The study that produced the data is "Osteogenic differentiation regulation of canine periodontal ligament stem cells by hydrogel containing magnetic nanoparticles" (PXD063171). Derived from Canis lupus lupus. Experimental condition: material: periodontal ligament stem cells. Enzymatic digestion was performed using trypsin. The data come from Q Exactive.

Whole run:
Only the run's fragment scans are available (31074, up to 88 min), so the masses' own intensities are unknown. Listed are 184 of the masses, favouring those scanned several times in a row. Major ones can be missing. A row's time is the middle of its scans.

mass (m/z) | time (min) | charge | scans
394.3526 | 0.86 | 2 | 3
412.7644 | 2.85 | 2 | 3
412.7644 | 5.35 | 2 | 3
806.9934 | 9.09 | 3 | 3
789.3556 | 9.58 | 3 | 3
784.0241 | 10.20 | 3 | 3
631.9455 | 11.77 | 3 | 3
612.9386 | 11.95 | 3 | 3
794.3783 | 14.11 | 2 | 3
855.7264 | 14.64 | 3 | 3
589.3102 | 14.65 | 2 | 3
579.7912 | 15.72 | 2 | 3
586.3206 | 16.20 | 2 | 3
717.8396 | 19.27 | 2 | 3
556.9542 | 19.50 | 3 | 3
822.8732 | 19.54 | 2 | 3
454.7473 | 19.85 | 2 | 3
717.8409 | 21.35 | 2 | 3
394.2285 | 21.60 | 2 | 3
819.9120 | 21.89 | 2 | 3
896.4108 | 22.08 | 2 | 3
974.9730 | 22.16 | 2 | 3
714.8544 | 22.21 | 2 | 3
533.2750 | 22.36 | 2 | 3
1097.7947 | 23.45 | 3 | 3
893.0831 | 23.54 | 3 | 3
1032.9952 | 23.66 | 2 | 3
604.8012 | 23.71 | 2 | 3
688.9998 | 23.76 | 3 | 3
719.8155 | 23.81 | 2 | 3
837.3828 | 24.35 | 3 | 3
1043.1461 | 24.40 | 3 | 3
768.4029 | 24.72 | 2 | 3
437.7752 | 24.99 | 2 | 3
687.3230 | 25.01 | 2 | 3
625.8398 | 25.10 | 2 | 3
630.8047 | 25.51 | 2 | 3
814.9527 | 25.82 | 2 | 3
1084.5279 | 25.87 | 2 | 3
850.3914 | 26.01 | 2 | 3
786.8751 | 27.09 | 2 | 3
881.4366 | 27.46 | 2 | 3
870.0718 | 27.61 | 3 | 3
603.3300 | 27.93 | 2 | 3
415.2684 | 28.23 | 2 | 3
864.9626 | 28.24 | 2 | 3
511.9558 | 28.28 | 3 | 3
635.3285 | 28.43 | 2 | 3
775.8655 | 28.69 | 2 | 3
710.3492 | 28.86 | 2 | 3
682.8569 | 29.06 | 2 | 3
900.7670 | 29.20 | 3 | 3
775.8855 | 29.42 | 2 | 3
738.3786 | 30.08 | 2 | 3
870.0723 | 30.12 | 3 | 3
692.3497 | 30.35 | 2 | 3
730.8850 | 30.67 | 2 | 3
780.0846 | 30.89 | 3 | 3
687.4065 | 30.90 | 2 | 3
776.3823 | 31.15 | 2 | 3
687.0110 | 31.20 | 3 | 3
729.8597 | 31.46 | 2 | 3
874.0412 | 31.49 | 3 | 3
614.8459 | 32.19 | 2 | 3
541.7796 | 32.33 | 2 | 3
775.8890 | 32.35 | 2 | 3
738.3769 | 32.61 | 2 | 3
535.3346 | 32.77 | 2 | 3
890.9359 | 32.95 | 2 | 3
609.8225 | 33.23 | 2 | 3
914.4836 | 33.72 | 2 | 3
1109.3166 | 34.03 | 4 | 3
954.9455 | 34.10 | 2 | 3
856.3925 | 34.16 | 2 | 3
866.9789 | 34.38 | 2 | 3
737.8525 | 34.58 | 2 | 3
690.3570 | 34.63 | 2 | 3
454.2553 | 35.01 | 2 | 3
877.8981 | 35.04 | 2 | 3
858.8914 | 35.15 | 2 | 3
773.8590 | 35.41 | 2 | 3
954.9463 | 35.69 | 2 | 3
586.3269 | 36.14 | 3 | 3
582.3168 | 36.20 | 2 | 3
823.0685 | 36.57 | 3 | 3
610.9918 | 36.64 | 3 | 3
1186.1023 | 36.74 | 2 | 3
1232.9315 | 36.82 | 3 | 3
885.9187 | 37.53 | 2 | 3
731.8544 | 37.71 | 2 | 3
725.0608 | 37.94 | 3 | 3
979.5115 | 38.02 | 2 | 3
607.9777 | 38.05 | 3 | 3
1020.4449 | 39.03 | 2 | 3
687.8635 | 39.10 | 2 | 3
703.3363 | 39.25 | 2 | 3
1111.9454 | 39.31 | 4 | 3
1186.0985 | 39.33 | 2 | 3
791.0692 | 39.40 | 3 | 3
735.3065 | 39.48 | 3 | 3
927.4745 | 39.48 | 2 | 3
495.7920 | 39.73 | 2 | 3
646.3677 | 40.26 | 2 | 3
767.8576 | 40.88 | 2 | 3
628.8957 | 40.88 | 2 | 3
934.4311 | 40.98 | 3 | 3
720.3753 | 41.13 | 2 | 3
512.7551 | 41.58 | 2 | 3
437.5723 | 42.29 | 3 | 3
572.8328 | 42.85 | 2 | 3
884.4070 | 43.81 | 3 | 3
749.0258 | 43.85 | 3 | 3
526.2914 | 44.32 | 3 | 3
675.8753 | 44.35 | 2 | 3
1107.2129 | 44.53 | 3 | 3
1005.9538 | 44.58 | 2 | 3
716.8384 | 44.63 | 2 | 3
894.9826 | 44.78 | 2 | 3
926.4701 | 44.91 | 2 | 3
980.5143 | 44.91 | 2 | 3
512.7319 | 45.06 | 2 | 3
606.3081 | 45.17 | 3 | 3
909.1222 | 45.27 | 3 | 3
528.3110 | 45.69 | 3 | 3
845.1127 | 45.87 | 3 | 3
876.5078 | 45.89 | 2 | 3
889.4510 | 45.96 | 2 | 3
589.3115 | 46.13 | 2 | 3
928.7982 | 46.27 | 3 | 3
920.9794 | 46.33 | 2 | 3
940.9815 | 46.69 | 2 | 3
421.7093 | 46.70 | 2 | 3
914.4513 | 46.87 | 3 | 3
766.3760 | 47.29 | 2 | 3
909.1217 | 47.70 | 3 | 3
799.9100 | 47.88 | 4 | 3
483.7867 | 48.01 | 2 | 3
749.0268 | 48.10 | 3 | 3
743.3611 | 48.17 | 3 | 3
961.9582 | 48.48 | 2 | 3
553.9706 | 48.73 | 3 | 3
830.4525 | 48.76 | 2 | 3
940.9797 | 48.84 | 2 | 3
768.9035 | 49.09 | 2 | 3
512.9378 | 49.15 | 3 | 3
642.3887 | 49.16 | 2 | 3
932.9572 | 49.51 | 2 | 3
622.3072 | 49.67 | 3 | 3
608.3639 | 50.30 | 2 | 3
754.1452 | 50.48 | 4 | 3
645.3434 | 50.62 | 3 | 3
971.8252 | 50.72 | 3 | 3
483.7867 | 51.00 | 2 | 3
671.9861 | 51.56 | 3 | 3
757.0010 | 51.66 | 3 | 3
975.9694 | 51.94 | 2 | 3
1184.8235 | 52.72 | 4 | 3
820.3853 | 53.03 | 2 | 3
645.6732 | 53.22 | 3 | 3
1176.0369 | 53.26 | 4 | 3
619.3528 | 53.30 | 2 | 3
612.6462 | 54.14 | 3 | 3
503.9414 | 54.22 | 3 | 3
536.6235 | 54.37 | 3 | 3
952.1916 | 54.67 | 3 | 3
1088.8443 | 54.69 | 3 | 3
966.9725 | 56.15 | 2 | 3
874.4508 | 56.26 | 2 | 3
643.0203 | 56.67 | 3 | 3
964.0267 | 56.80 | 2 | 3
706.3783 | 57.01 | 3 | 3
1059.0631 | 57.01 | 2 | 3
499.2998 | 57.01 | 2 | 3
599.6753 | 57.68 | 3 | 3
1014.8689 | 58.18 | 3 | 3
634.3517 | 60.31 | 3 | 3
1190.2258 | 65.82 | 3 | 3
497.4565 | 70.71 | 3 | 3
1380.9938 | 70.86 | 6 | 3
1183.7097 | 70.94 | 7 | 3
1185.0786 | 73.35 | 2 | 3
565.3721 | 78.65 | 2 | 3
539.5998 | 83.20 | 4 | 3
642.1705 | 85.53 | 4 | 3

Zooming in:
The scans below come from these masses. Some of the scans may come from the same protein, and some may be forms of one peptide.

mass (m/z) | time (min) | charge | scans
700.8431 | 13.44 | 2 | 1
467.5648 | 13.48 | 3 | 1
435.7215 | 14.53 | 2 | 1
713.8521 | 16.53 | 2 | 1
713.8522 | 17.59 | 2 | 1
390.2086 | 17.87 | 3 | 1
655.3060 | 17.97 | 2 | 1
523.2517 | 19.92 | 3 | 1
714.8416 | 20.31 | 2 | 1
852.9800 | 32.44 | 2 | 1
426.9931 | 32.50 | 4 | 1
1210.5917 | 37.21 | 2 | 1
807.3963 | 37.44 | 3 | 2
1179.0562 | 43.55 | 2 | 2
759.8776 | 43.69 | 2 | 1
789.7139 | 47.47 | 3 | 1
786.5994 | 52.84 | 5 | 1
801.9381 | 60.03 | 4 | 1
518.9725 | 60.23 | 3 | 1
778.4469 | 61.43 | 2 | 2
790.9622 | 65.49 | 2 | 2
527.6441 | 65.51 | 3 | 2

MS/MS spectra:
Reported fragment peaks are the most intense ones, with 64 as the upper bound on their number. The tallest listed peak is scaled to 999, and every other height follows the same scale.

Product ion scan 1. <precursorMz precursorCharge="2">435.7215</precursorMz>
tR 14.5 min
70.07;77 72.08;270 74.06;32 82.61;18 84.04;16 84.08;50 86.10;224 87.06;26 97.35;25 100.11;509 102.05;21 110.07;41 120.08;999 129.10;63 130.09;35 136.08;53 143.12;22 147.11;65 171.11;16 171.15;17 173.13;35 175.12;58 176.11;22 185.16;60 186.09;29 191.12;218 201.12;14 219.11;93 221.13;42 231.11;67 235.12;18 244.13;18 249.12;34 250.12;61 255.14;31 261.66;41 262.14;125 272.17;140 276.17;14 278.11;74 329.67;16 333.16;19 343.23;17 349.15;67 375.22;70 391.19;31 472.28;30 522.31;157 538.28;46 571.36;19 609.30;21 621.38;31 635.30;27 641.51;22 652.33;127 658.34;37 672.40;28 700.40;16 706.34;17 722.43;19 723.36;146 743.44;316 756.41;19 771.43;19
Interpreted peaks: 120.08 immonium F, 86.10 immonium L/I, 191.12 a2, 723.36 y6, 652.33 y5, 262.14 y2, 219.11 b2, 278.11 internal-NY, 375.22 y3, 349.15 internal-ANY, 147.11 y1, 129.10 y1-H2O, 250.12 internal-NY-CO, 136.08 immonium Y, 84.08 immonium K-NH3, 538.28 y4, 130.09 y1-NH3, 391.19 internal-NYI, 186.09 internal-AN, 635.30 y5-NH3, 87.06 immonium N, 609.30 b5, 333.16 b3, 244.13 y2-H2O, 706.34 y6-NH3
Assignment: FANYIDK - 0.99
Source protein: Vimentin (VIM, A0A8C0N8E3)

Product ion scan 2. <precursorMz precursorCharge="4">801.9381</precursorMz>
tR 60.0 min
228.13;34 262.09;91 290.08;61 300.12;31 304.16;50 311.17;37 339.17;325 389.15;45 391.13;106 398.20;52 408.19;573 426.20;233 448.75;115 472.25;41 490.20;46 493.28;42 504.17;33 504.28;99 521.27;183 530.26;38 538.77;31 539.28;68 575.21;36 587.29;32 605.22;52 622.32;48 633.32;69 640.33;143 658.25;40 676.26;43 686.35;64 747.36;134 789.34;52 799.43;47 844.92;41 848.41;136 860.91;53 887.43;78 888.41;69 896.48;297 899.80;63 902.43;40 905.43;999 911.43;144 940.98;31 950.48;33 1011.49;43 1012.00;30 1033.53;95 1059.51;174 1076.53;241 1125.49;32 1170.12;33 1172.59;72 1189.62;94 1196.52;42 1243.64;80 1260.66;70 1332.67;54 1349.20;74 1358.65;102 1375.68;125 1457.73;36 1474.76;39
Interpreted peaks: 896.48 y8, 448.75 y8++, 1243.64 y22++, 1349.20 y24++, 686.35 y6, 899.80 y24+++, 799.43 y7, 472.25 y4, 1170.12 y21++
Assignment: IALPLPNFSSLNLRETNLDSLPLVDTHSK - 0.90
Source protein: Vimentin (VIM, A0A8C0N8E3)

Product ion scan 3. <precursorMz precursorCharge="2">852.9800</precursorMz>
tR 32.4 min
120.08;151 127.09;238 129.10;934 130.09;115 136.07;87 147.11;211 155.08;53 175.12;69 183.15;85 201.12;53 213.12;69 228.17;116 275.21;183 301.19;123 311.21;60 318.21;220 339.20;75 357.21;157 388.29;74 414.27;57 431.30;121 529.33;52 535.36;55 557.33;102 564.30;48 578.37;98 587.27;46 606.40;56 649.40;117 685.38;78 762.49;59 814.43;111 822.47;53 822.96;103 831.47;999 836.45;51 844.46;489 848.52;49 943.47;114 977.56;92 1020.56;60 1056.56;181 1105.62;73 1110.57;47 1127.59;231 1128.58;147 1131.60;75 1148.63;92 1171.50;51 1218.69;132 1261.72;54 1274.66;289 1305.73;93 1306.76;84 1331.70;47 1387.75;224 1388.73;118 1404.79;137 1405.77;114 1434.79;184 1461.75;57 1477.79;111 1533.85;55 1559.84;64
Interpreted peaks: 129.10 y1-H2O, 844.46 parent-NH3++, 1274.66 b11, 1127.59 b10, 1387.75 b12, 318.21 y2, 147.11 y1, 1056.56 b9, 357.21 b3, 120.08 immonium F, 301.19 y2-NH3, 431.30 y3, 649.40 y5, 228.17 b2, 130.09 y1-NH3, 943.47 b8, 1477.79 y12, 814.43 b7, 557.33 b5, 578.37 y4, 1148.63 y9, 685.38 b6, 339.20 b3-H2O, 1131.60 y9-NH3, 1559.84 y13-NH3, 1020.56 y8, 762.49 y6, 414.27 y3-NH3, 1261.72 y10, 201.12 internal-SL, 529.33 a5, 564.30 b10++, 1110.57 b10-NH3
Assignment: KVESLQEEIAFLK(+43.01)K - 0.90
Source protein: Vimentin (VIM, A0A8C0N8E3)

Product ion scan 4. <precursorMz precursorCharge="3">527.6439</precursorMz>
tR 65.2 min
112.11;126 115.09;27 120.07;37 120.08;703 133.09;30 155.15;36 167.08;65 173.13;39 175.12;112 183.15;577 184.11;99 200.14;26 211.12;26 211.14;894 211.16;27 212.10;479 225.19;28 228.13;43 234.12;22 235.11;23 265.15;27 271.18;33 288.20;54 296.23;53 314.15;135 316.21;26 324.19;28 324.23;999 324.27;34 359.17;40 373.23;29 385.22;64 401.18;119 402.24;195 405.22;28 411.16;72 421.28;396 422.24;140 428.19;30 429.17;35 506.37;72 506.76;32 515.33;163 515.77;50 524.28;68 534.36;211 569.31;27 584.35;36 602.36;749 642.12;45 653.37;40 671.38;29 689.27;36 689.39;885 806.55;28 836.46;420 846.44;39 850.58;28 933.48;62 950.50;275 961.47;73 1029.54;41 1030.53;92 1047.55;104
Interpreted peaks: 324.23 b3, 211.14 b2, 689.39 y6, 602.36 y5, 120.08 immonium F, 183.15 a2, 212.10 internal-PN, 836.46 y7, 421.28 b4, 950.50 y8, 534.36 b5, 402.24 y3, 422.24 internal-PLPN, 112.11 a1, 175.12 y1, 1047.55 y9, 184.11 internal-PN-CO, 1030.53 y9-NH3, 506.37 a5, 524.28 y9++, 385.22 y3-NH3, 933.48 y8-NH3, 288.20 y2, 296.23 a3, 515.77 y9-NH3++, 228.13 internal-LN, 1029.54 y9-H2O, 359.17 internal-PNF, 584.35 y5-H2O, 271.18 y2-NH3, 671.38 y6-H2O, 569.31 internal-PLPNF, 200.14 internal-LN-CO, 235.11 internal-FS
Assignment: (+26.02)-IALPLPNFSSLNLR - 0.90
Source protein: Vimentin (VIM, A0A8C0N8E3)

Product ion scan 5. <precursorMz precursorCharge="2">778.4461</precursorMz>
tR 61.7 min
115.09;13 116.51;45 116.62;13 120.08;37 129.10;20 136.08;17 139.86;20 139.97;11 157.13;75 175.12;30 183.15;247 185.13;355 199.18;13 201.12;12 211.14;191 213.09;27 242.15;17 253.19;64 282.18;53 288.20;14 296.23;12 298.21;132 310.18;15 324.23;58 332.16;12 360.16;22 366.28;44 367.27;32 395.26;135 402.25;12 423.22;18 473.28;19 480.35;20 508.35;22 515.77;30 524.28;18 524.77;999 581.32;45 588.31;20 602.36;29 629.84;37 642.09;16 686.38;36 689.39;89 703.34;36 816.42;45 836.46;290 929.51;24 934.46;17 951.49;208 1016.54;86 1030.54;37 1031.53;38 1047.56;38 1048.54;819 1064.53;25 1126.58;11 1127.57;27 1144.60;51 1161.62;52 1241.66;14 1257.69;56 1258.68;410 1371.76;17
Compared with scan 4, this peptide measures about 25.03 Da lighter. Recurring here: scan 4's y1, y2, y3, y5, y6 and y7.
Interpreted peaks: 524.77 y9++, 1048.54 y9, 1258.68 y11, 185.13 b2, 836.46 y7, 183.15 internal-LP-CO, 951.49 y8, 211.14 internal-LP, 395.26 b4, 298.21 b3, 689.39 y6, 157.13 a2, 324.23 internal-LPL, 282.18 internal-ALP, 1161.62 y10, 1144.60 y10-NH3, 581.32 y10++, 1030.54 y9-H2O, 629.84 y11++, 120.08 immonium F, 686.38 y12++, 367.27 a4, 515.77 y9-H2O++, 175.12 y1, 602.36 y5, 213.09 internal-PN(+0.98), 360.16 internal-PN(+0.98)F, 508.35 b5, 480.35 a5, 423.22 internal-PLPN(+0.98), 1371.76 y12, 934.46 y8-NH3, 288.20 y2, 1241.66 y11-NH3, 402.25 y3, 201.12 internal-SL
Assignment: IALPLPN(+0.98)FSSLNLR - 0.99
Source protein: Vimentin (VIM, A0A8C0N8E3)

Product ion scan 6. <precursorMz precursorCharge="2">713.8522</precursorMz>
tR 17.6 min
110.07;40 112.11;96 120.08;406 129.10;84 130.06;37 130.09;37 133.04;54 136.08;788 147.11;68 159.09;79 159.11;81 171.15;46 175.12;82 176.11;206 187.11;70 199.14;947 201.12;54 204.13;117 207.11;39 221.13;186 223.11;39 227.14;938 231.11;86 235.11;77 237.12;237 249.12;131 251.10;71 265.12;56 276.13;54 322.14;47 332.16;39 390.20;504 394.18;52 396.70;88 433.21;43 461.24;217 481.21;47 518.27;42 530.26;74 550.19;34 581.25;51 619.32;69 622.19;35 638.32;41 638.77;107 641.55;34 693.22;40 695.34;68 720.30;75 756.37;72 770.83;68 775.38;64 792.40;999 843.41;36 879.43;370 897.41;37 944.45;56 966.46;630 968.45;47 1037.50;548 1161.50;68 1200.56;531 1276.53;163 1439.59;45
Interpreted peaks: 792.40 y8, 199.14 a2, 227.14 b2, 136.08 immonium Y, 966.46 y10, 1037.50 y11, 1200.56 y12, 390.20 b3, 879.43 y9, 461.24 b4, 396.70 y8++, 175.12 y1, 235.11 internal-YA, 530.26 b5-H2O, 695.34 y7, 775.38 y8-NH3, 322.14 internal-YAS, 638.32 y6, 207.11 internal-YA-CO
Assignment: (+26.02)-SLYASSPGGAYATR - 0.80
Source protein: Vimentin (VIM, A0A8C0N8E3), if the peptide is right

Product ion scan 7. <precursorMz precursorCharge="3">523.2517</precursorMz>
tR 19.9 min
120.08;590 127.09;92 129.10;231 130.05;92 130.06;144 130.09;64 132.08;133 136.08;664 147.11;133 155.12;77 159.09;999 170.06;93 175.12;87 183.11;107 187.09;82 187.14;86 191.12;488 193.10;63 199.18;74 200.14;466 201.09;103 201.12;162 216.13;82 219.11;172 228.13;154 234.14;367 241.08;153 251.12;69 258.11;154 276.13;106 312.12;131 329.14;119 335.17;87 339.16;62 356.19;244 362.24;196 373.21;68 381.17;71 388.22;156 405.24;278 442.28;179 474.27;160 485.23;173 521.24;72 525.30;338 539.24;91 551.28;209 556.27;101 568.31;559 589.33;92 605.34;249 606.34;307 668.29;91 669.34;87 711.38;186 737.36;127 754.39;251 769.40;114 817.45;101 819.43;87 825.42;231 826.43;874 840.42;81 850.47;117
Interpreted peaks: 159.09 immonium W, 136.08 immonium Y, 568.31 y4, 200.14 a2, 234.14 y2, 405.24 y3, 754.39 y5, 356.19 b3, 129.10 y1-H2O, 551.28 y4-NH3, 485.23 b4, 388.22 y3-NH3, 228.13 b2, 258.11 internal-QE, 147.11 y1, 737.36 y5-NH3, 329.14 internal-QEA, 201.09 internal-EA, 556.27 b5, 539.24 b5-NH3, 668.29 b6-NH3, 335.17 internal-YK(+43.01), 216.13 y2-H2O, 521.24 internal-WYK(+43.01), 130.09 y1-NH3, 339.16 b3-NH3
Assignment: NLQEAEEWYK(+43.01)SK - 0.90
Source protein: Vimentin (VIM, A0A8C0N8E3)

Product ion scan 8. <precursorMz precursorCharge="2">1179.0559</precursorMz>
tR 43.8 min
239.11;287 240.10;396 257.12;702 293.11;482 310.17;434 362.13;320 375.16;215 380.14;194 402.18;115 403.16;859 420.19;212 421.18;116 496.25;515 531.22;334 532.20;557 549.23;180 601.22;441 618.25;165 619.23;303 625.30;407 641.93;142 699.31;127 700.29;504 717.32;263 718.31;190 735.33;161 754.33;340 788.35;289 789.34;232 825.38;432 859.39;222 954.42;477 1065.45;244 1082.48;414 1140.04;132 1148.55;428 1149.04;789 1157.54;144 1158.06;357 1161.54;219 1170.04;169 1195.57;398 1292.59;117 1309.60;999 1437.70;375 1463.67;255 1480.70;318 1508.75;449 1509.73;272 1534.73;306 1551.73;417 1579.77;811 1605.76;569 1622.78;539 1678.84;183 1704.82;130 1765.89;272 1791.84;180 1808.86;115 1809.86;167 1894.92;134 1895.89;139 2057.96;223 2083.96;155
Interpreted peaks: 1309.60 y10, 403.16 b3-NH3, 257.12 b2, 1605.76 y13-NH3, 532.20 b4-NH3, 1622.78 y13, 496.25 y3, 293.11 internal-YE, 954.42 y7, 310.17 y2, 825.38 y6, 1551.73 y12, 1082.48 y8, 625.30 y4, 1195.57 y9, 240.10 b2-NH3, 754.33 y5, 531.22 b4-H2O, 362.13 internal-YES-H2O, 1480.70 y11, 1534.73 y12-NH3, 619.23 b5-NH3, 788.35 b7-H2O, 239.11 b2-H2O, 717.32 b6-H2O, 1463.67 y11-NH3, 1065.45 y8-NH3, 789.34 b7-NH3, 859.39 b8-H2O, 420.19 b3, 380.14 internal-YES, 718.31 b6-NH3, 549.23 b4, 1791.84 y15-NH3, 1170.04 parent-H2O++, 1809.86 y15 iso1, 618.25 b5-H2O, 735.33 b6, 2083.96 y17-NH3, 1704.82 y14-NH3, 1292.59 y10-NH3, 402.18 b3-H2O, 1808.86 y15
Assignment: QQYESVAAK(+43.01)NLQEAEEWYK - 0.90
Source protein: Vimentin (VIM, A0A8C0N8E3)

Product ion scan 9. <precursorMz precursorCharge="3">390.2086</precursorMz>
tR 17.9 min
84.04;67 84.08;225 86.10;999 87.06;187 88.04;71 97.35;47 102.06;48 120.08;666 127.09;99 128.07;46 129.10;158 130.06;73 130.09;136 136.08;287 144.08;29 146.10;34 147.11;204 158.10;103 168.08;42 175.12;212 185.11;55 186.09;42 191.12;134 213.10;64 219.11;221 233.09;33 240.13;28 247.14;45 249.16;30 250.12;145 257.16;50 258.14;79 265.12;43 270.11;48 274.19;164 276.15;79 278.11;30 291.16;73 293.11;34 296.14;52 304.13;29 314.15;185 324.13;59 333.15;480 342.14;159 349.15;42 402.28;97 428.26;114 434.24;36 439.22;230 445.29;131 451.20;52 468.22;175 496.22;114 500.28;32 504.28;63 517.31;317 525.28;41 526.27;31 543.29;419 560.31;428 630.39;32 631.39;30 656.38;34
Compared with scan 1, the neutral mass is about 298.18 Da heavier. The peaks in common include that scan's b2 and b3. Moved by the same mass: that scan's y1 to 445.29 (y3 here), y2 to 560.31 (y4 here).
Interpreted peaks: 86.10 immonium L/I, 120.08 immonium F, 333.15 b3, 560.31 y4, 543.29 y4-NH3, 136.08 immonium Y, 439.22 b7-H2O++, 219.11 b2, 175.12 y1, 87.06 immonium N, 468.22 a4, 274.19 y2, 250.12 internal-NY-CO, 191.12 a2, 445.29 y3, 428.26 y3-NH3, 496.22 b4, 88.04 immonium D, 257.16 y2-NH3, 186.09 internal-AN, 349.15 internal-ANY, 278.11 internal-NY
Assignment: FANYIDK(+43.01)VR - 0.90
Source protein: Vimentin (VIM, A0A8C0N8E3)

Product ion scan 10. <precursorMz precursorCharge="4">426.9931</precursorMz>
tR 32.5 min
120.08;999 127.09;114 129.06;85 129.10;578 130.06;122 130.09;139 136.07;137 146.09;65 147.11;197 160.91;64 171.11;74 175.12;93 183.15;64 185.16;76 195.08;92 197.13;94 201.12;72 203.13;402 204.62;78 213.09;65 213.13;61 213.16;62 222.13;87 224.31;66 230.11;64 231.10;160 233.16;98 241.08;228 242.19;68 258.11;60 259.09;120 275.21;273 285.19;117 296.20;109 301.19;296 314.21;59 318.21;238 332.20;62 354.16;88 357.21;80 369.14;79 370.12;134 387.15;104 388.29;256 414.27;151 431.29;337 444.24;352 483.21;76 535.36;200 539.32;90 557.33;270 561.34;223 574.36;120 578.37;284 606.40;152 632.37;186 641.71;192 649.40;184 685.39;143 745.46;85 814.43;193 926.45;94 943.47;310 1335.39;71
The same neutral mass as scan 3, at another charge and at about the same time. The peaks in common include that scan's b6, b7, b8, y1, y2, y3, y4 and y5.
Interpreted peaks: 120.08 immonium F, 129.10 y1-H2O, 444.24 b4, 431.29 y3, 943.47 b8, 301.19 y2-NH3, 578.37 y4, 557.33 b5, 318.21 y2, 241.08 internal-EE-H2O, 561.34 y4-NH3, 147.11 y1, 814.43 b7, 632.37 y5-NH3, 649.40 y5, 231.10 internal-EE-CO, 414.27 y3-NH3, 685.39 b6, 130.09 y1-NH3, 259.09 internal-EE, 285.19 internal-LK(+43.01), 387.15 internal-QEE, 926.45 b8-NH3, 539.32 b5-H2O, 745.46 y6-NH3, 357.21 b3, 369.14 internal-QEE-H2O, 201.12 internal-SL, 230.11 internal-QE-CO, 332.20 internal-IAF, 258.11 internal-QE
Assignment: KVESLQEEIAFLK(+43.01)K - 0.90
Source protein: Vimentin (VIM, A0A8C0N8E3)

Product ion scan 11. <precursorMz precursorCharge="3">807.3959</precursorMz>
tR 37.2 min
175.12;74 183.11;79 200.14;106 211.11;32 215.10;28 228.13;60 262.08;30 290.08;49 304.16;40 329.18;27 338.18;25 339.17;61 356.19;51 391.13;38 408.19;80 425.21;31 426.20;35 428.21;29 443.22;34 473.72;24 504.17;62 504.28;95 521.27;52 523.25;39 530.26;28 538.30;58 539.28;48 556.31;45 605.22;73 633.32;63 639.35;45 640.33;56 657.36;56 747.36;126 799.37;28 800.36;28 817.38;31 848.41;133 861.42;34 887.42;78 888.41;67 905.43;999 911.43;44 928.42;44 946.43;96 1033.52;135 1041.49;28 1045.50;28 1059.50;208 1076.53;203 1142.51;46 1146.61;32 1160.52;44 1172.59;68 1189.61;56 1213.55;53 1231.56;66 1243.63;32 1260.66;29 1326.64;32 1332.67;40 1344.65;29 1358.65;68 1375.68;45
Interpreted peaks: 905.43 y8, 1059.50 y9-NH3, 1076.53 y9, 848.41 y7, 747.36 y6, 200.14 a2, 946.43 b8, 504.28 y4, 887.42 y8-H2O, 175.12 y1, 1172.59 y10-NH3, 1358.65 y12-NH3, 888.41 y8-NH3, 1231.56 b11, 633.32 y5, 504.17 internal-C(+57.02)EVD, 339.17 b3-NH3, 228.13 b2, 538.30 b5-H2O, 1189.61 y10, 640.33 b6-NH3, 657.36 b6, 1213.55 b11-H2O, 356.19 b3, 290.08 internal-C(+57.02)E, 539.28 b5-NH3, 1142.51 b10-H2O, 639.35 b6-H2O, 1375.68 y12, 556.31 b5, 1160.52 b10, 928.42 b8-H2O, 304.16 y2, 391.13 internal-TC(+57.02)E, 426.20 b4-NH3, 443.22 b4, 1243.63 y11-NH3, 1326.64 b12-H2O, 211.11 b2-NH3, 425.21 b4-H2O, 817.38 b7, 262.08 internal-TC(+57.02), 1260.66 y11, 1344.65 b12, 1045.50 b9, 800.36 b7-NH3, 799.37 b7-H2O, 215.10 internal-VD, 530.26 y9-NH3++, 329.18 internal-QSL, 338.18 b3-H2O
Assignment: QVQSLTC(+57.02)EVDALK(+43.01)GTNESLER - 0.90
Source protein: Vimentin (VIM, A0A8C0N8E3)

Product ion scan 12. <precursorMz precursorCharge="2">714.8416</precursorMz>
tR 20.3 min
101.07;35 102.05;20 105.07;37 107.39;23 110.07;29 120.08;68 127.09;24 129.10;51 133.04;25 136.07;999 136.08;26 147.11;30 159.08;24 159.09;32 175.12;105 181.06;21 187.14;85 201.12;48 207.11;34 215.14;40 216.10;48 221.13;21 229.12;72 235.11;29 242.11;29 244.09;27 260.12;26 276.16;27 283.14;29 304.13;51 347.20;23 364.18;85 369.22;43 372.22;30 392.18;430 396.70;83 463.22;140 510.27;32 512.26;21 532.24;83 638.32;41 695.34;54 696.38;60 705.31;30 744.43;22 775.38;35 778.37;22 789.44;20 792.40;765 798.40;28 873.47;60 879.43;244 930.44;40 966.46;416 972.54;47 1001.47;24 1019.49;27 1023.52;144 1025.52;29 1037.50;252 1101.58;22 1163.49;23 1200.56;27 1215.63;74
Interpreted peaks: 136.07 immonium Y, 792.40 y8, 392.18 b3, 966.46 y10, 1037.50 y11, 879.43 y9, 463.22 b4, 175.12 y1, 364.18 a3, 396.70 y8++, 532.24 b5-H2O, 229.12 b2, 695.34 y7, 201.12 a2, 638.32 y6, 775.38 y8-NH3, 207.11 internal-YA-CO, 510.27 y4, 235.11 internal-YA, 242.11 internal-SPG, 283.14 internal-PGGA, 276.16 y2, 1019.49 y11-H2O, 1200.56 y12, 159.08 internal-AS, 347.20 y3
Assignment: (+27.99)-SLYASSPGGAYATR - 0.90
Source protein: Vimentin (VIM, A0A8C0N8E3)

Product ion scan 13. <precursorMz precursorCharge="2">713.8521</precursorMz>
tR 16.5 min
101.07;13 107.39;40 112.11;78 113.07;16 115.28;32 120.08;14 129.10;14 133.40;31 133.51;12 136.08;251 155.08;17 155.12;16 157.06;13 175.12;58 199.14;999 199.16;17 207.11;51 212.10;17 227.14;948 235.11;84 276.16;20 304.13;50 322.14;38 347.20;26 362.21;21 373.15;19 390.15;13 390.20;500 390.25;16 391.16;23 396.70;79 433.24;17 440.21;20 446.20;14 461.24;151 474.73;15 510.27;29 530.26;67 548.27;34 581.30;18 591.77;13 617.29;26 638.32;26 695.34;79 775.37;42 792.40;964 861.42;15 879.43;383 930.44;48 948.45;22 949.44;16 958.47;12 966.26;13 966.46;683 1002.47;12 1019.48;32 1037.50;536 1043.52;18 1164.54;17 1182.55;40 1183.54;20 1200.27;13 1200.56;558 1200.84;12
Relative to scan 12, the neutral mass is about 1.98 Da lighter. Recurring here: that scan's y6, y7, y8, y8++, y9, y10, y11 and y12. Shifted by that mass: that scan's b2 to 227.14, b3 to 390.20, b4 to 461.24.
Interpreted peaks: 199.14 a2, 792.40 y8, 227.14 b2, 966.46 y10, 1200.56 y12, 1037.50 y11, 390.20 b3, 879.43 y9, 136.08 immonium Y, 461.24 b4, 235.11 internal-YA, 695.34 y7, 396.70 y8++, 530.26 b5-H2O, 175.12 y1, 207.11 internal-YA-CO, 304.13 internal-YAS-H2O, 775.37 y8-NH3, 1182.55 y12-H2O, 322.14 internal-YAS, 548.27 b5, 1019.48 y11-H2O, 510.27 y4, 347.20 y3, 617.29 b6-H2O, 638.32 y6, 948.45 y10-H2O, 362.21 a3, 440.21 y9++, 276.16 y2, 1183.54 y12-NH3, 581.30 y5, 212.10 internal-PGG, 155.08 internal-PG, 433.24 a4, 949.44 y10-NH3, 474.73 y10-H2O++, 861.42 y9-H2O, 446.20 internal-PGGAY, 591.77 y12-H2O++
Assignment: (+26.02)-SLYASSPGGAYATR - 0.75
Source protein: Vimentin (VIM, A0A8C0N8E3), if the peptide is right

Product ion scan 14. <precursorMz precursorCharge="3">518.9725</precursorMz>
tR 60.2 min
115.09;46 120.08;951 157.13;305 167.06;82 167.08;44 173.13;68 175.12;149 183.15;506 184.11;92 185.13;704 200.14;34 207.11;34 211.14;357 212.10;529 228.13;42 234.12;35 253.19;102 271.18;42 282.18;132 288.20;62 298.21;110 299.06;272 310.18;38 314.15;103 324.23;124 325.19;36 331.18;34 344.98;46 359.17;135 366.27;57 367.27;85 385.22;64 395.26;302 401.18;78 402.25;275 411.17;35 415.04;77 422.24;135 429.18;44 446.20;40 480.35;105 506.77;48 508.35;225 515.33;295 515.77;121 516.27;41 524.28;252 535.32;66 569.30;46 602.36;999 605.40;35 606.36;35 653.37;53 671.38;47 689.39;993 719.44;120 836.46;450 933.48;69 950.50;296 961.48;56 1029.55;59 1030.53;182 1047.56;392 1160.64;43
Compared with scan 5, this peptide measures about 0.98 Da lighter. The peaks in common include scan 5's b4, b5, y1, y2, y3, y5, y6 and y7. Shifted by that mass, divided by the ion's charge: that scan's y8 to 950.50, y9 to 1047.56, y9++ to 524.28, y10 to 1160.64.
Interpreted peaks: 602.36 y5, 689.39 y6, 120.08 immonium F, 185.13 b2, 212.10 internal-PN, 183.15 internal-LP-CO, 836.46 y7, 1047.56 y9, 211.14 internal-LP, 157.13 a2, 395.26 b4, 950.50 y8, 515.33 y4, 402.25 y3, 524.28 y9++, 508.35 b5, 1030.53 y9-NH3, 175.12 y1, 359.17 internal-PNF, 422.24 internal-PLPN, 282.18 internal-ALP, 324.23 internal-LPL, 515.77 y9-NH3++, 719.44 b7, 298.21 b3, 480.35 a5, 184.11 internal-PN-CO, 367.27 a4, 933.48 y8-NH3, 385.22 y3-NH3, 288.20 y2, 1029.55 y9-H2O, 671.38 y6-H2O, 569.30 internal-PLPNF, 1160.64 y10, 271.18 y2-NH3, 228.13 internal-LN, 446.20 internal-PNFS, 325.19 internal-LPN, 605.40 b6, 200.14 internal-LN-CO
Assignment: IALPLPNFSSLNLR - 0.99
Source protein: Vimentin (VIM, A0A8C0N8E3)

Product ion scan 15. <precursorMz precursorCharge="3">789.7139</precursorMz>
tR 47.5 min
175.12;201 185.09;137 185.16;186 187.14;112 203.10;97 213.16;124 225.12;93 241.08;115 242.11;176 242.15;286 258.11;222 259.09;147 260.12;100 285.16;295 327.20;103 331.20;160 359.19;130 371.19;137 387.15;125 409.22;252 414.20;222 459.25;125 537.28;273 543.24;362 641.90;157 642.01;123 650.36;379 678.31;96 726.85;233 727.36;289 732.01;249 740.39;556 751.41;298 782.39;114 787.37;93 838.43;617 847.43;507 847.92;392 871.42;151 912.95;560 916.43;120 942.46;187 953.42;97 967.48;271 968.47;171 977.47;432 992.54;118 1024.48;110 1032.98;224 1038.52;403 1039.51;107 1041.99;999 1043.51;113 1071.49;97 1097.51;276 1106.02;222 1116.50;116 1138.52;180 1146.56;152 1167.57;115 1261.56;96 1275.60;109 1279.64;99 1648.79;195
Interpreted peaks: 1041.99 y17++, 838.43 y7, 912.95 y15++, 847.43 y14++, 977.47 y16++, 1038.52 y9, 650.36 y5, 543.24 b4, 751.41 y6, 285.16 b2, 727.36 y12++ iso1, 242.15 internal-LQ, 1097.51 y18-NH3++, 537.28 y4, 967.48 y8, 409.22 y3, 726.85 y12++, 1032.98 y17-H2O++, 258.11 internal-QE, 1106.02 y18++, 414.20 b3, 175.12 y1, 968.47 y16-H2O++, 259.09 internal-EE, 387.15 internal-QEE, 241.08 internal-EE-H2O, 1167.57 y10, 787.37 b6
Assignment: (+43.01)-LQEEMLQREEAESTLQSFR - 0.90
Source protein: Vimentin (VIM, A0A8C0N8E3)

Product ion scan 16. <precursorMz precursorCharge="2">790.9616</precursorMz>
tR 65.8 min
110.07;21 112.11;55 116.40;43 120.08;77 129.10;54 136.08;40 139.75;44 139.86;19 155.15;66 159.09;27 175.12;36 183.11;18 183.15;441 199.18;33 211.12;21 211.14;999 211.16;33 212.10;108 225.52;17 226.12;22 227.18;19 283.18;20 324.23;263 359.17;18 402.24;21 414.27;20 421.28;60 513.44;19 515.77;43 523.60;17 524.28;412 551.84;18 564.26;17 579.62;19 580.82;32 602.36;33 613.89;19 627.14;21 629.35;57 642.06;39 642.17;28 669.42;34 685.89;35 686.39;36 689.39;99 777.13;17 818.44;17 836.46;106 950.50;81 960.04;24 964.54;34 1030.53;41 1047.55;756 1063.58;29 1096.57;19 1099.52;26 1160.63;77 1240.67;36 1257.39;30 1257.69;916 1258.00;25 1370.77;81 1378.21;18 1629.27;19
Same neutral mass as scan 4, at another charge. Recurring here: that scan's y1, y3, y5, y6, y7, y8, y9 and y9++.
Interpreted peaks: 211.14 b2, 1257.69 y11, 1047.55 y9, 183.15 a2, 524.28 y9++, 324.23 b3, 212.10 internal-PN, 836.46 y7, 689.39 y6, 950.50 y8, 1370.77 y12, 1160.63 y10, 120.08 immonium F, 421.28 b4, 629.35 y11++, 112.11 a1, 515.77 y9-NH3++, 1030.53 y9-NH3, 686.39 y12++ iso1, 175.12 y1, 1240.67 y11-NH3, 685.89 y12++, 602.36 y5, 580.82 y10++, 402.24 y3, 359.17 internal-PNF
Assignment: (+26.02)-IALPLPNFSSLNLR - 0.85
Source protein: Vimentin (VIM, A0A8C0N8E3)

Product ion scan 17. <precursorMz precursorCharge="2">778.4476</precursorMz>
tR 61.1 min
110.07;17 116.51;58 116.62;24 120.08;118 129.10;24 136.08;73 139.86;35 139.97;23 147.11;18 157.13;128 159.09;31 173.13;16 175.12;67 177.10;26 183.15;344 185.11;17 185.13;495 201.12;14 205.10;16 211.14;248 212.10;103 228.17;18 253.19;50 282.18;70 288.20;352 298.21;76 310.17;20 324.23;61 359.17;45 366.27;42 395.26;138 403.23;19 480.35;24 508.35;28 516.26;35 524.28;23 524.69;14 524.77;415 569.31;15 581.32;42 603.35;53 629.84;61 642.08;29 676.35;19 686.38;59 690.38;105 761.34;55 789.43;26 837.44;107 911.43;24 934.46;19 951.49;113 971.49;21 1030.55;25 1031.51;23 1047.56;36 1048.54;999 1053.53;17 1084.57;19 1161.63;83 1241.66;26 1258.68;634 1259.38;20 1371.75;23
Same precursor as scan 5. A modification may sit on another residue here, which would move the fragments between the two sites. The peaks in common include that scan's y8, y9, y9++, y10, y10++, y11, y11++ and y12++.
Interpreted peaks: 1048.54 y9, 1258.68 y11, 185.13 b2, 524.77 y9++, 288.20 y2, 183.15 internal-LP-CO, 211.14 internal-LP, 395.26 b4, 157.13 a2, 120.08 immonium F, 951.49 y8, 837.44 y7, 690.38 y6, 212.10 internal-PN, 1161.63 y10, 298.21 b3, 282.18 internal-ALP, 175.12 y1, 324.23 internal-LPL, 629.84 y11++, 686.38 y12++, 603.35 y5, 359.17 internal-PNF, 581.32 y10++, 516.26 y9-NH3++, 508.35 b5, 1241.66 y11-NH3, 480.35 a5, 1031.51 y9-NH3, 934.46 y8-NH3, 403.23 y3, 173.13 internal-SL-CO, 201.12 internal-SL
Assignment: IALPLPNFSSLN(+0.98)LR - 0.99
Source protein: Vimentin (VIM, A0A8C0N8E3)

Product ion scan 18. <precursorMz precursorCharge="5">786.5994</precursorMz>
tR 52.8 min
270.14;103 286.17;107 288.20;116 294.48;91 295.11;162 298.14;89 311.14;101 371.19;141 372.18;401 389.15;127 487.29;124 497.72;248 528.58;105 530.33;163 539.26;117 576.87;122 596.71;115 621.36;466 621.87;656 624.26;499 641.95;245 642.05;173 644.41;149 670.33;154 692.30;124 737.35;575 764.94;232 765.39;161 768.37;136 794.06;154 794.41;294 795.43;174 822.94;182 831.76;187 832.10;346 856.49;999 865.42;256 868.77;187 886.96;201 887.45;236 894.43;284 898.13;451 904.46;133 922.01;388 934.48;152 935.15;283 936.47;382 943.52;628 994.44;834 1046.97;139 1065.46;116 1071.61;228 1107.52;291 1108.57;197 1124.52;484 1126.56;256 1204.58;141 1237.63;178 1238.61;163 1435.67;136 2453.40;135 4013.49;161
Interpreted peaks: 856.49 y8, 994.44 b8, 737.35 b6, 624.26 b5, 898.13 y24+++, 372.18 internal-EEI, 832.10 y22+++ iso1, 1107.52 b9, 865.42 b7, 1126.56 y20++, 497.72 b8++, 1071.61 y10, 886.96 y16++, 831.76 y22+++, 822.94 y15++, 1238.61 y22-NH3++, 765.39 b13-H2O++, 794.06 y21+++, 644.41 y6, 371.19 internal-EIQ, 288.20 y2, 286.17 internal-LTA
Assignment: LHDEEIQELQAQIQDQHVQIDMDVSKPDLTAALR picked at isotope +2 - 0.70 or LHDEEIQELQAQ(+0.98)IQDQHVQIDMDVSKPDLTAALR picked at isotope +1 - 0.10 or LHDEEIQELQ(+0.98)AQIQDQHVQIDMDVSKPDLTAALR picked at isotope +1 - 0.05
The 1 Da shift has two readings: isotope or deamidation.
Source protein: Vimentin (VIM, A0A8C0N8E3)

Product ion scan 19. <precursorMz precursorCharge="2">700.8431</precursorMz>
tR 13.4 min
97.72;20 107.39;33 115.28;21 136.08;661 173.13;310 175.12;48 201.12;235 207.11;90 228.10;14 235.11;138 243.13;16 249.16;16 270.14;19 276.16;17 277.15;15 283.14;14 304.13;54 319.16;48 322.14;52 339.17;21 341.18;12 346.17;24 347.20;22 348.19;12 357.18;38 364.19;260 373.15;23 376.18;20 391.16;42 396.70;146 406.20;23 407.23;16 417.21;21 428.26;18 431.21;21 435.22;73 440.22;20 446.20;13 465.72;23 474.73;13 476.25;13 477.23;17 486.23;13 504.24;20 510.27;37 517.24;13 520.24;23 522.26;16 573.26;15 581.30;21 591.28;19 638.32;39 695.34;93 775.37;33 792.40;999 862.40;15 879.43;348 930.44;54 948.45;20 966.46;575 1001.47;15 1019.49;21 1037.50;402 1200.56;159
Against scan 12, the neutral mass is about 28.00 Da lighter. Recurring here: scan 12's y6, y7, y8, y8++, y9, y10, y11 and y12. Shifted by that mass: scan 12's b2 to 201.12, b3 to 364.19, b4 to 435.22.
Interpreted peaks: 792.40 y8, 136.08 immonium Y, 966.46 y10, 1037.50 y11, 879.43 y9, 173.13 a2, 364.19 b3, 201.12 b2, 1200.56 y12, 396.70 y8++, 235.11 internal-YA, 695.34 y7, 207.11 internal-YA-CO, 435.22 b4, 304.13 internal-YAS-H2O, 322.14 internal-YAS, 175.12 y1, 638.32 y6, 510.27 y4, 775.37 y8-NH3, 346.17 b3-H2O, 347.20 y3, 581.30 y5, 1019.49 y11-H2O, 417.21 b4-H2O, 431.21 y9-H2O++, 440.22 y9++, 504.24 b5-H2O, 948.45 y10-H2O, 591.28 b6-H2O, 276.16 y2, 407.23 a4, 249.16 internal-LY-CO, 522.26 b5, 277.15 internal-LY, 862.40 y9-NH3, 283.14 internal-PGGA, 474.73 y10-H2O++, 517.24 internal-PGGAYA, 446.20 internal-PGGAY, 348.19 internal-LYA
Assignment: SLYASSPGGAYATR - 0.99
Source protein: Vimentin (VIM, A0A8C0N8E3)

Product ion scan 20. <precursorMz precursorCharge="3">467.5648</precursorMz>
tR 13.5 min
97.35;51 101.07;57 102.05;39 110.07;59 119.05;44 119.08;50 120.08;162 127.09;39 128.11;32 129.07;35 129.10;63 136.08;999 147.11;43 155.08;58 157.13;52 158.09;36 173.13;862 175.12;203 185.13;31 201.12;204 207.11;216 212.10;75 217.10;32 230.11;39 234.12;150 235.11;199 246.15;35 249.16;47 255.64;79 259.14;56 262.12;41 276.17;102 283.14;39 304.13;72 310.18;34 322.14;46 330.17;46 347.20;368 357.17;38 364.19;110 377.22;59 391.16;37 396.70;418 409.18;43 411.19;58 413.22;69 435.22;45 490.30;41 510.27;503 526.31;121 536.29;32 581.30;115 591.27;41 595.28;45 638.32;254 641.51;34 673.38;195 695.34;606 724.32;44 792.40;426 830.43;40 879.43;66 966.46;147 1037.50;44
Same neutral mass as scan 19, in a different charge state and at about the same time. Recurring here: that scan's y5, y6, y7, y8, y8++, y9, y10 and y11.
Interpreted peaks: 136.08 immonium Y, 173.13 a2, 695.34 y7, 510.27 y4, 792.40 y8, 396.70 y8++, 347.20 y3, 638.32 y6, 207.11 internal-YA-CO, 201.12 b2, 175.12 y1, 235.11 internal-YA, 966.46 y10, 581.30 y5, 364.19 b3, 276.17 y2, 255.64 y4++, 212.10 internal-PGG, 304.13 internal-YAS-H2O, 879.43 y9, 155.08 internal-PG, 101.07 internal-GA-CO, 259.14 y2-NH3, 322.14 internal-YAS, 330.17 y3-NH3, 435.22 b4, 1037.50 y11, 591.27 b6-H2O, 127.09 internal-PG-CO, 283.14 internal-PGGA, 158.09 y1-NH3, 129.07 internal-GA
Assignment: SLYASSPGGAYATR - 0.99
Source protein: Vimentin (VIM, A0A8C0N8E3)

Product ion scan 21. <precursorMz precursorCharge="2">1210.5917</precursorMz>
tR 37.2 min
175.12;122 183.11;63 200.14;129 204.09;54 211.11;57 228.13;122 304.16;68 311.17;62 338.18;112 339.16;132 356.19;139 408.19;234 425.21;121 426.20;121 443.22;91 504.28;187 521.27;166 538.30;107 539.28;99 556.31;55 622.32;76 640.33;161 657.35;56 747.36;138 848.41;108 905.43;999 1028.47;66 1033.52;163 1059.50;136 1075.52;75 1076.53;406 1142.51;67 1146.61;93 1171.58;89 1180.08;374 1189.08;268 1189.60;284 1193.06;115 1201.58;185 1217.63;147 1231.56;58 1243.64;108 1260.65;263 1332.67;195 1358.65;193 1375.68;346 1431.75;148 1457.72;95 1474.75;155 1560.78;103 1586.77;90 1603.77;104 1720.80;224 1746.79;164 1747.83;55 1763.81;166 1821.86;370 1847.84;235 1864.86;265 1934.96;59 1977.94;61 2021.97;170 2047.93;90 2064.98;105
Same neutral mass as scan 11, at another charge and at about the same time. The peaks in common include that scan's y4, y6, y7, y8, y9, y10, y11 and y12.
Interpreted peaks: 905.43 y8, 1076.53 y9, 1375.68 y12, 1189.60 y10, 1864.86 y16, 1260.65 y11, 1847.84 y16-NH3, 1358.65 y12-NH3, 504.28 y4, 1201.58 parent-H2O++, 1763.81 y15, 1746.79 y15-NH3, 640.33 b6-NH3, 1474.75 y13, 356.19 b3, 747.36 y6, 1059.50 y9-NH3, 339.16 b3-NH3, 200.14 a2, 175.12 y1, 228.13 b2, 425.21 b4-H2O, 426.20 b4-NH3, 338.18 b3-H2O, 848.41 y7, 538.30 b5-H2O, 2064.98 y18, 539.28 b5-NH3, 1457.72 y13-NH3, 443.22 b4, 2047.93 y18-NH3, 1586.77 y14-NH3, 622.32 y11-NH3++, 304.16 y2, 1142.51 b10-H2O, 1028.47 b9-NH3, 1977.94 y17, 1231.56 b11, 211.11 b2-NH3, 657.35 b6, 556.31 b5
Assignment: QVQSLTC(+57.02)EVDALK(+43.01)GTNESLER - 0.90
Source protein: Vimentin (VIM, A0A8C0N8E3)

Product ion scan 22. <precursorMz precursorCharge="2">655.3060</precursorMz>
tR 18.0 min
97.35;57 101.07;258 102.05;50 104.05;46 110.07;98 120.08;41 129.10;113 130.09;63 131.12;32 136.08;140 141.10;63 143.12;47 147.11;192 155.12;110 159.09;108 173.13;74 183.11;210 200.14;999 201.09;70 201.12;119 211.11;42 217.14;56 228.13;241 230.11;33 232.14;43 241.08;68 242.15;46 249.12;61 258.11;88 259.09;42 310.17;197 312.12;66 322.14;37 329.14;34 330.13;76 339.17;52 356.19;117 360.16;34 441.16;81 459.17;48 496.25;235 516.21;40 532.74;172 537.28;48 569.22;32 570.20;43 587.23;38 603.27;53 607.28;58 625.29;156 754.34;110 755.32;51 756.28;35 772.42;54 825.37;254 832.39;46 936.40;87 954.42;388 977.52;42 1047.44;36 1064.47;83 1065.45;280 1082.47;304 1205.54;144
Compared with scan 7, this peptide measures about 258.14 Da lighter. Recurring here: that scan's b2, b3 and y1. Shifted by that mass: that scan's y4 to 310.17 (y2 here), y5 to 496.25 (y3 here).
Interpreted peaks: 200.14 a2, 954.42 y7, 1082.47 y8, 1065.45 y8-NH3, 101.07 immonium Q, 825.37 y6, 228.13 b2, 496.25 y3, 310.17 y2, 147.11 y1, 532.74 y8-H2O++, 625.29 y4, 136.08 immonium Y, 356.19 b3, 129.10 y1-H2O, 754.34 y5, 159.09 immonium W, 258.11 internal-QE, 936.40 y7-H2O, 1064.47 y8-H2O, 330.13 internal-EAE, 201.09 internal-EA, 241.08 internal-EE-H2O, 312.12 internal-EAE-H2O, 130.09 y1-NH3, 607.28 y4-H2O, 339.17 b3-NH3, 102.05 immonium E, 459.17 internal-EAEE, 242.15 internal-LQ, 211.11 b2-NH3, 259.09 internal-EE, 516.21 internal-AEEW, 329.14 internal-QEA, 230.11 internal-QE-CO
Assignment: NLQEAEEWYK - 0.99
Source protein: Vimentin (VIM, A0A8C0N8E3)

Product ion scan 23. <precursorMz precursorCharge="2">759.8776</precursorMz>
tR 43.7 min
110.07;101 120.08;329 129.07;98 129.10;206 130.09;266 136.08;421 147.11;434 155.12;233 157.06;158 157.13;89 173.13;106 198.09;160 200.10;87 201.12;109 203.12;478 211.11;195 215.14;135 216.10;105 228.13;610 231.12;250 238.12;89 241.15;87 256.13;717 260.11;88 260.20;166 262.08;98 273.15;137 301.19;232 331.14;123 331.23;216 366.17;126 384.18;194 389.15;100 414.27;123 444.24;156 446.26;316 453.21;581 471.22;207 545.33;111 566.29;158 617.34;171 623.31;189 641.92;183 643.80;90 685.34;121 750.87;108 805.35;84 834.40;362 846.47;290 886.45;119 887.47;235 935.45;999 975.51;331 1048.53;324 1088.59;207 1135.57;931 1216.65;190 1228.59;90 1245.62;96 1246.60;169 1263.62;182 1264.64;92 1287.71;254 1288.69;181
Interpreted peaks: 935.45 y8, 1135.57 y10, 256.13 b2, 228.13 a2, 453.21 b4-H2O, 147.11 y1, 834.40 y7, 1048.53 y9, 446.26 y4, 130.09 y1-NH3, 331.23 y3, 471.22 b4, 129.10 y1-H2O, 384.18 b3, 623.31 y11-H2O++, 1263.62 y11, 1246.60 y11-NH3, 260.20 y2, 198.09 internal-QS-H2O, 566.29 b5-H2O, 157.06 b1, 215.14 internal-LT, 366.17 b3-H2O, 685.34 b6, 545.33 y5, 201.12 internal-SL, 750.87 parent-H2O++, 173.13 internal-SL-CO, 216.10 internal-QS, 389.15 internal-C(+57.02)EV, 129.07 a1, 262.08 internal-TC(+57.02), 238.12 b2-H2O
Assignment: (+27.99)-QVQSLTC(+57.02)EVDALK - 0.90
Source protein: Vimentin (VIM, A0A8C0N8E3)

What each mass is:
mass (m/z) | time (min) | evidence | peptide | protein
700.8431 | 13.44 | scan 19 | SLYASSPGGAYATR | VIM
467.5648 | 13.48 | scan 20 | SLYASSPGGAYATR | VIM
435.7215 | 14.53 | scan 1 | FANYIDK | VIM
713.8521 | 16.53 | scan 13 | (+26.02)-SLYASSPGGAYATR (uncertain) | VIM, if the peptide is right
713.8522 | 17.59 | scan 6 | (+26.02)-SLYASSPGGAYATR (uncertain) | VIM, if the peptide is right
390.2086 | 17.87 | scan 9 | FANYIDK(+43.01)VR | VIM
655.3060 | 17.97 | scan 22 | NLQEAEEWYK | VIM
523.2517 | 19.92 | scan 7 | NLQEAEEWYK(+43.01)SK | VIM
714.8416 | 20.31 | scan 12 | (+27.99)-SLYASSPGGAYATR | VIM
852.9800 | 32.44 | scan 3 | KVESLQEEIAFLK(+43.01)K | VIM
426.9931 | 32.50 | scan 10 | KVESLQEEIAFLK(+43.01)K | VIM
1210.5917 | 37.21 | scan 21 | QVQSLTC(+57.02)EVDALK(+43.01)GTNESLER | VIM
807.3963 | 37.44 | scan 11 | QVQSLTC(+57.02)EVDALK(+43.01)GTNESLER | VIM
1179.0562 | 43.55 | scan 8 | QQYESVAAK(+43.01)NLQEAEEWYK | VIM
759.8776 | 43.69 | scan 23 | (+27.99)-QVQSLTC(+57.02)EVDALK | VIM
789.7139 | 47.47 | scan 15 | (+43.01)-LQEEMLQREEAESTLQSFR | VIM
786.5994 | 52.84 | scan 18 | LHDEEIQELQAQIQDQHVQIDMDVSKPDLTAALR picked at isotope +2 (uncertain) | VIM
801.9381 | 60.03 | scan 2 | IALPLPNFSSLNLRETNLDSLPLVDTHSK | VIM
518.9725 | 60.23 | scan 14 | IALPLPNFSSLNLR | VIM
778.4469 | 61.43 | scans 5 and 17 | IALPLPNFSSLN(+0.98)LR | VIM
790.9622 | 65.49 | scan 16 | (+26.02)-IALPLPNFSSLNLR | VIM
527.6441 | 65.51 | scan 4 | (+26.02)-IALPLPNFSSLNLR | VIM

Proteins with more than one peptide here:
- Scans 1, 2, 3, 4, 5, 7, 8, 9, 10, 11, 12, 14, 15, 16, 17, 18, 19, 20, 21, 22 and 23: 13 peptides of Vimentin (VIM, A0A8C0N8E3). These scans cover residues 51-64, 114-122, 189-207, 223-270, 274-294, 322-342 and 411-439 of its 466 residues. Scans 6 and 13 may belong here too.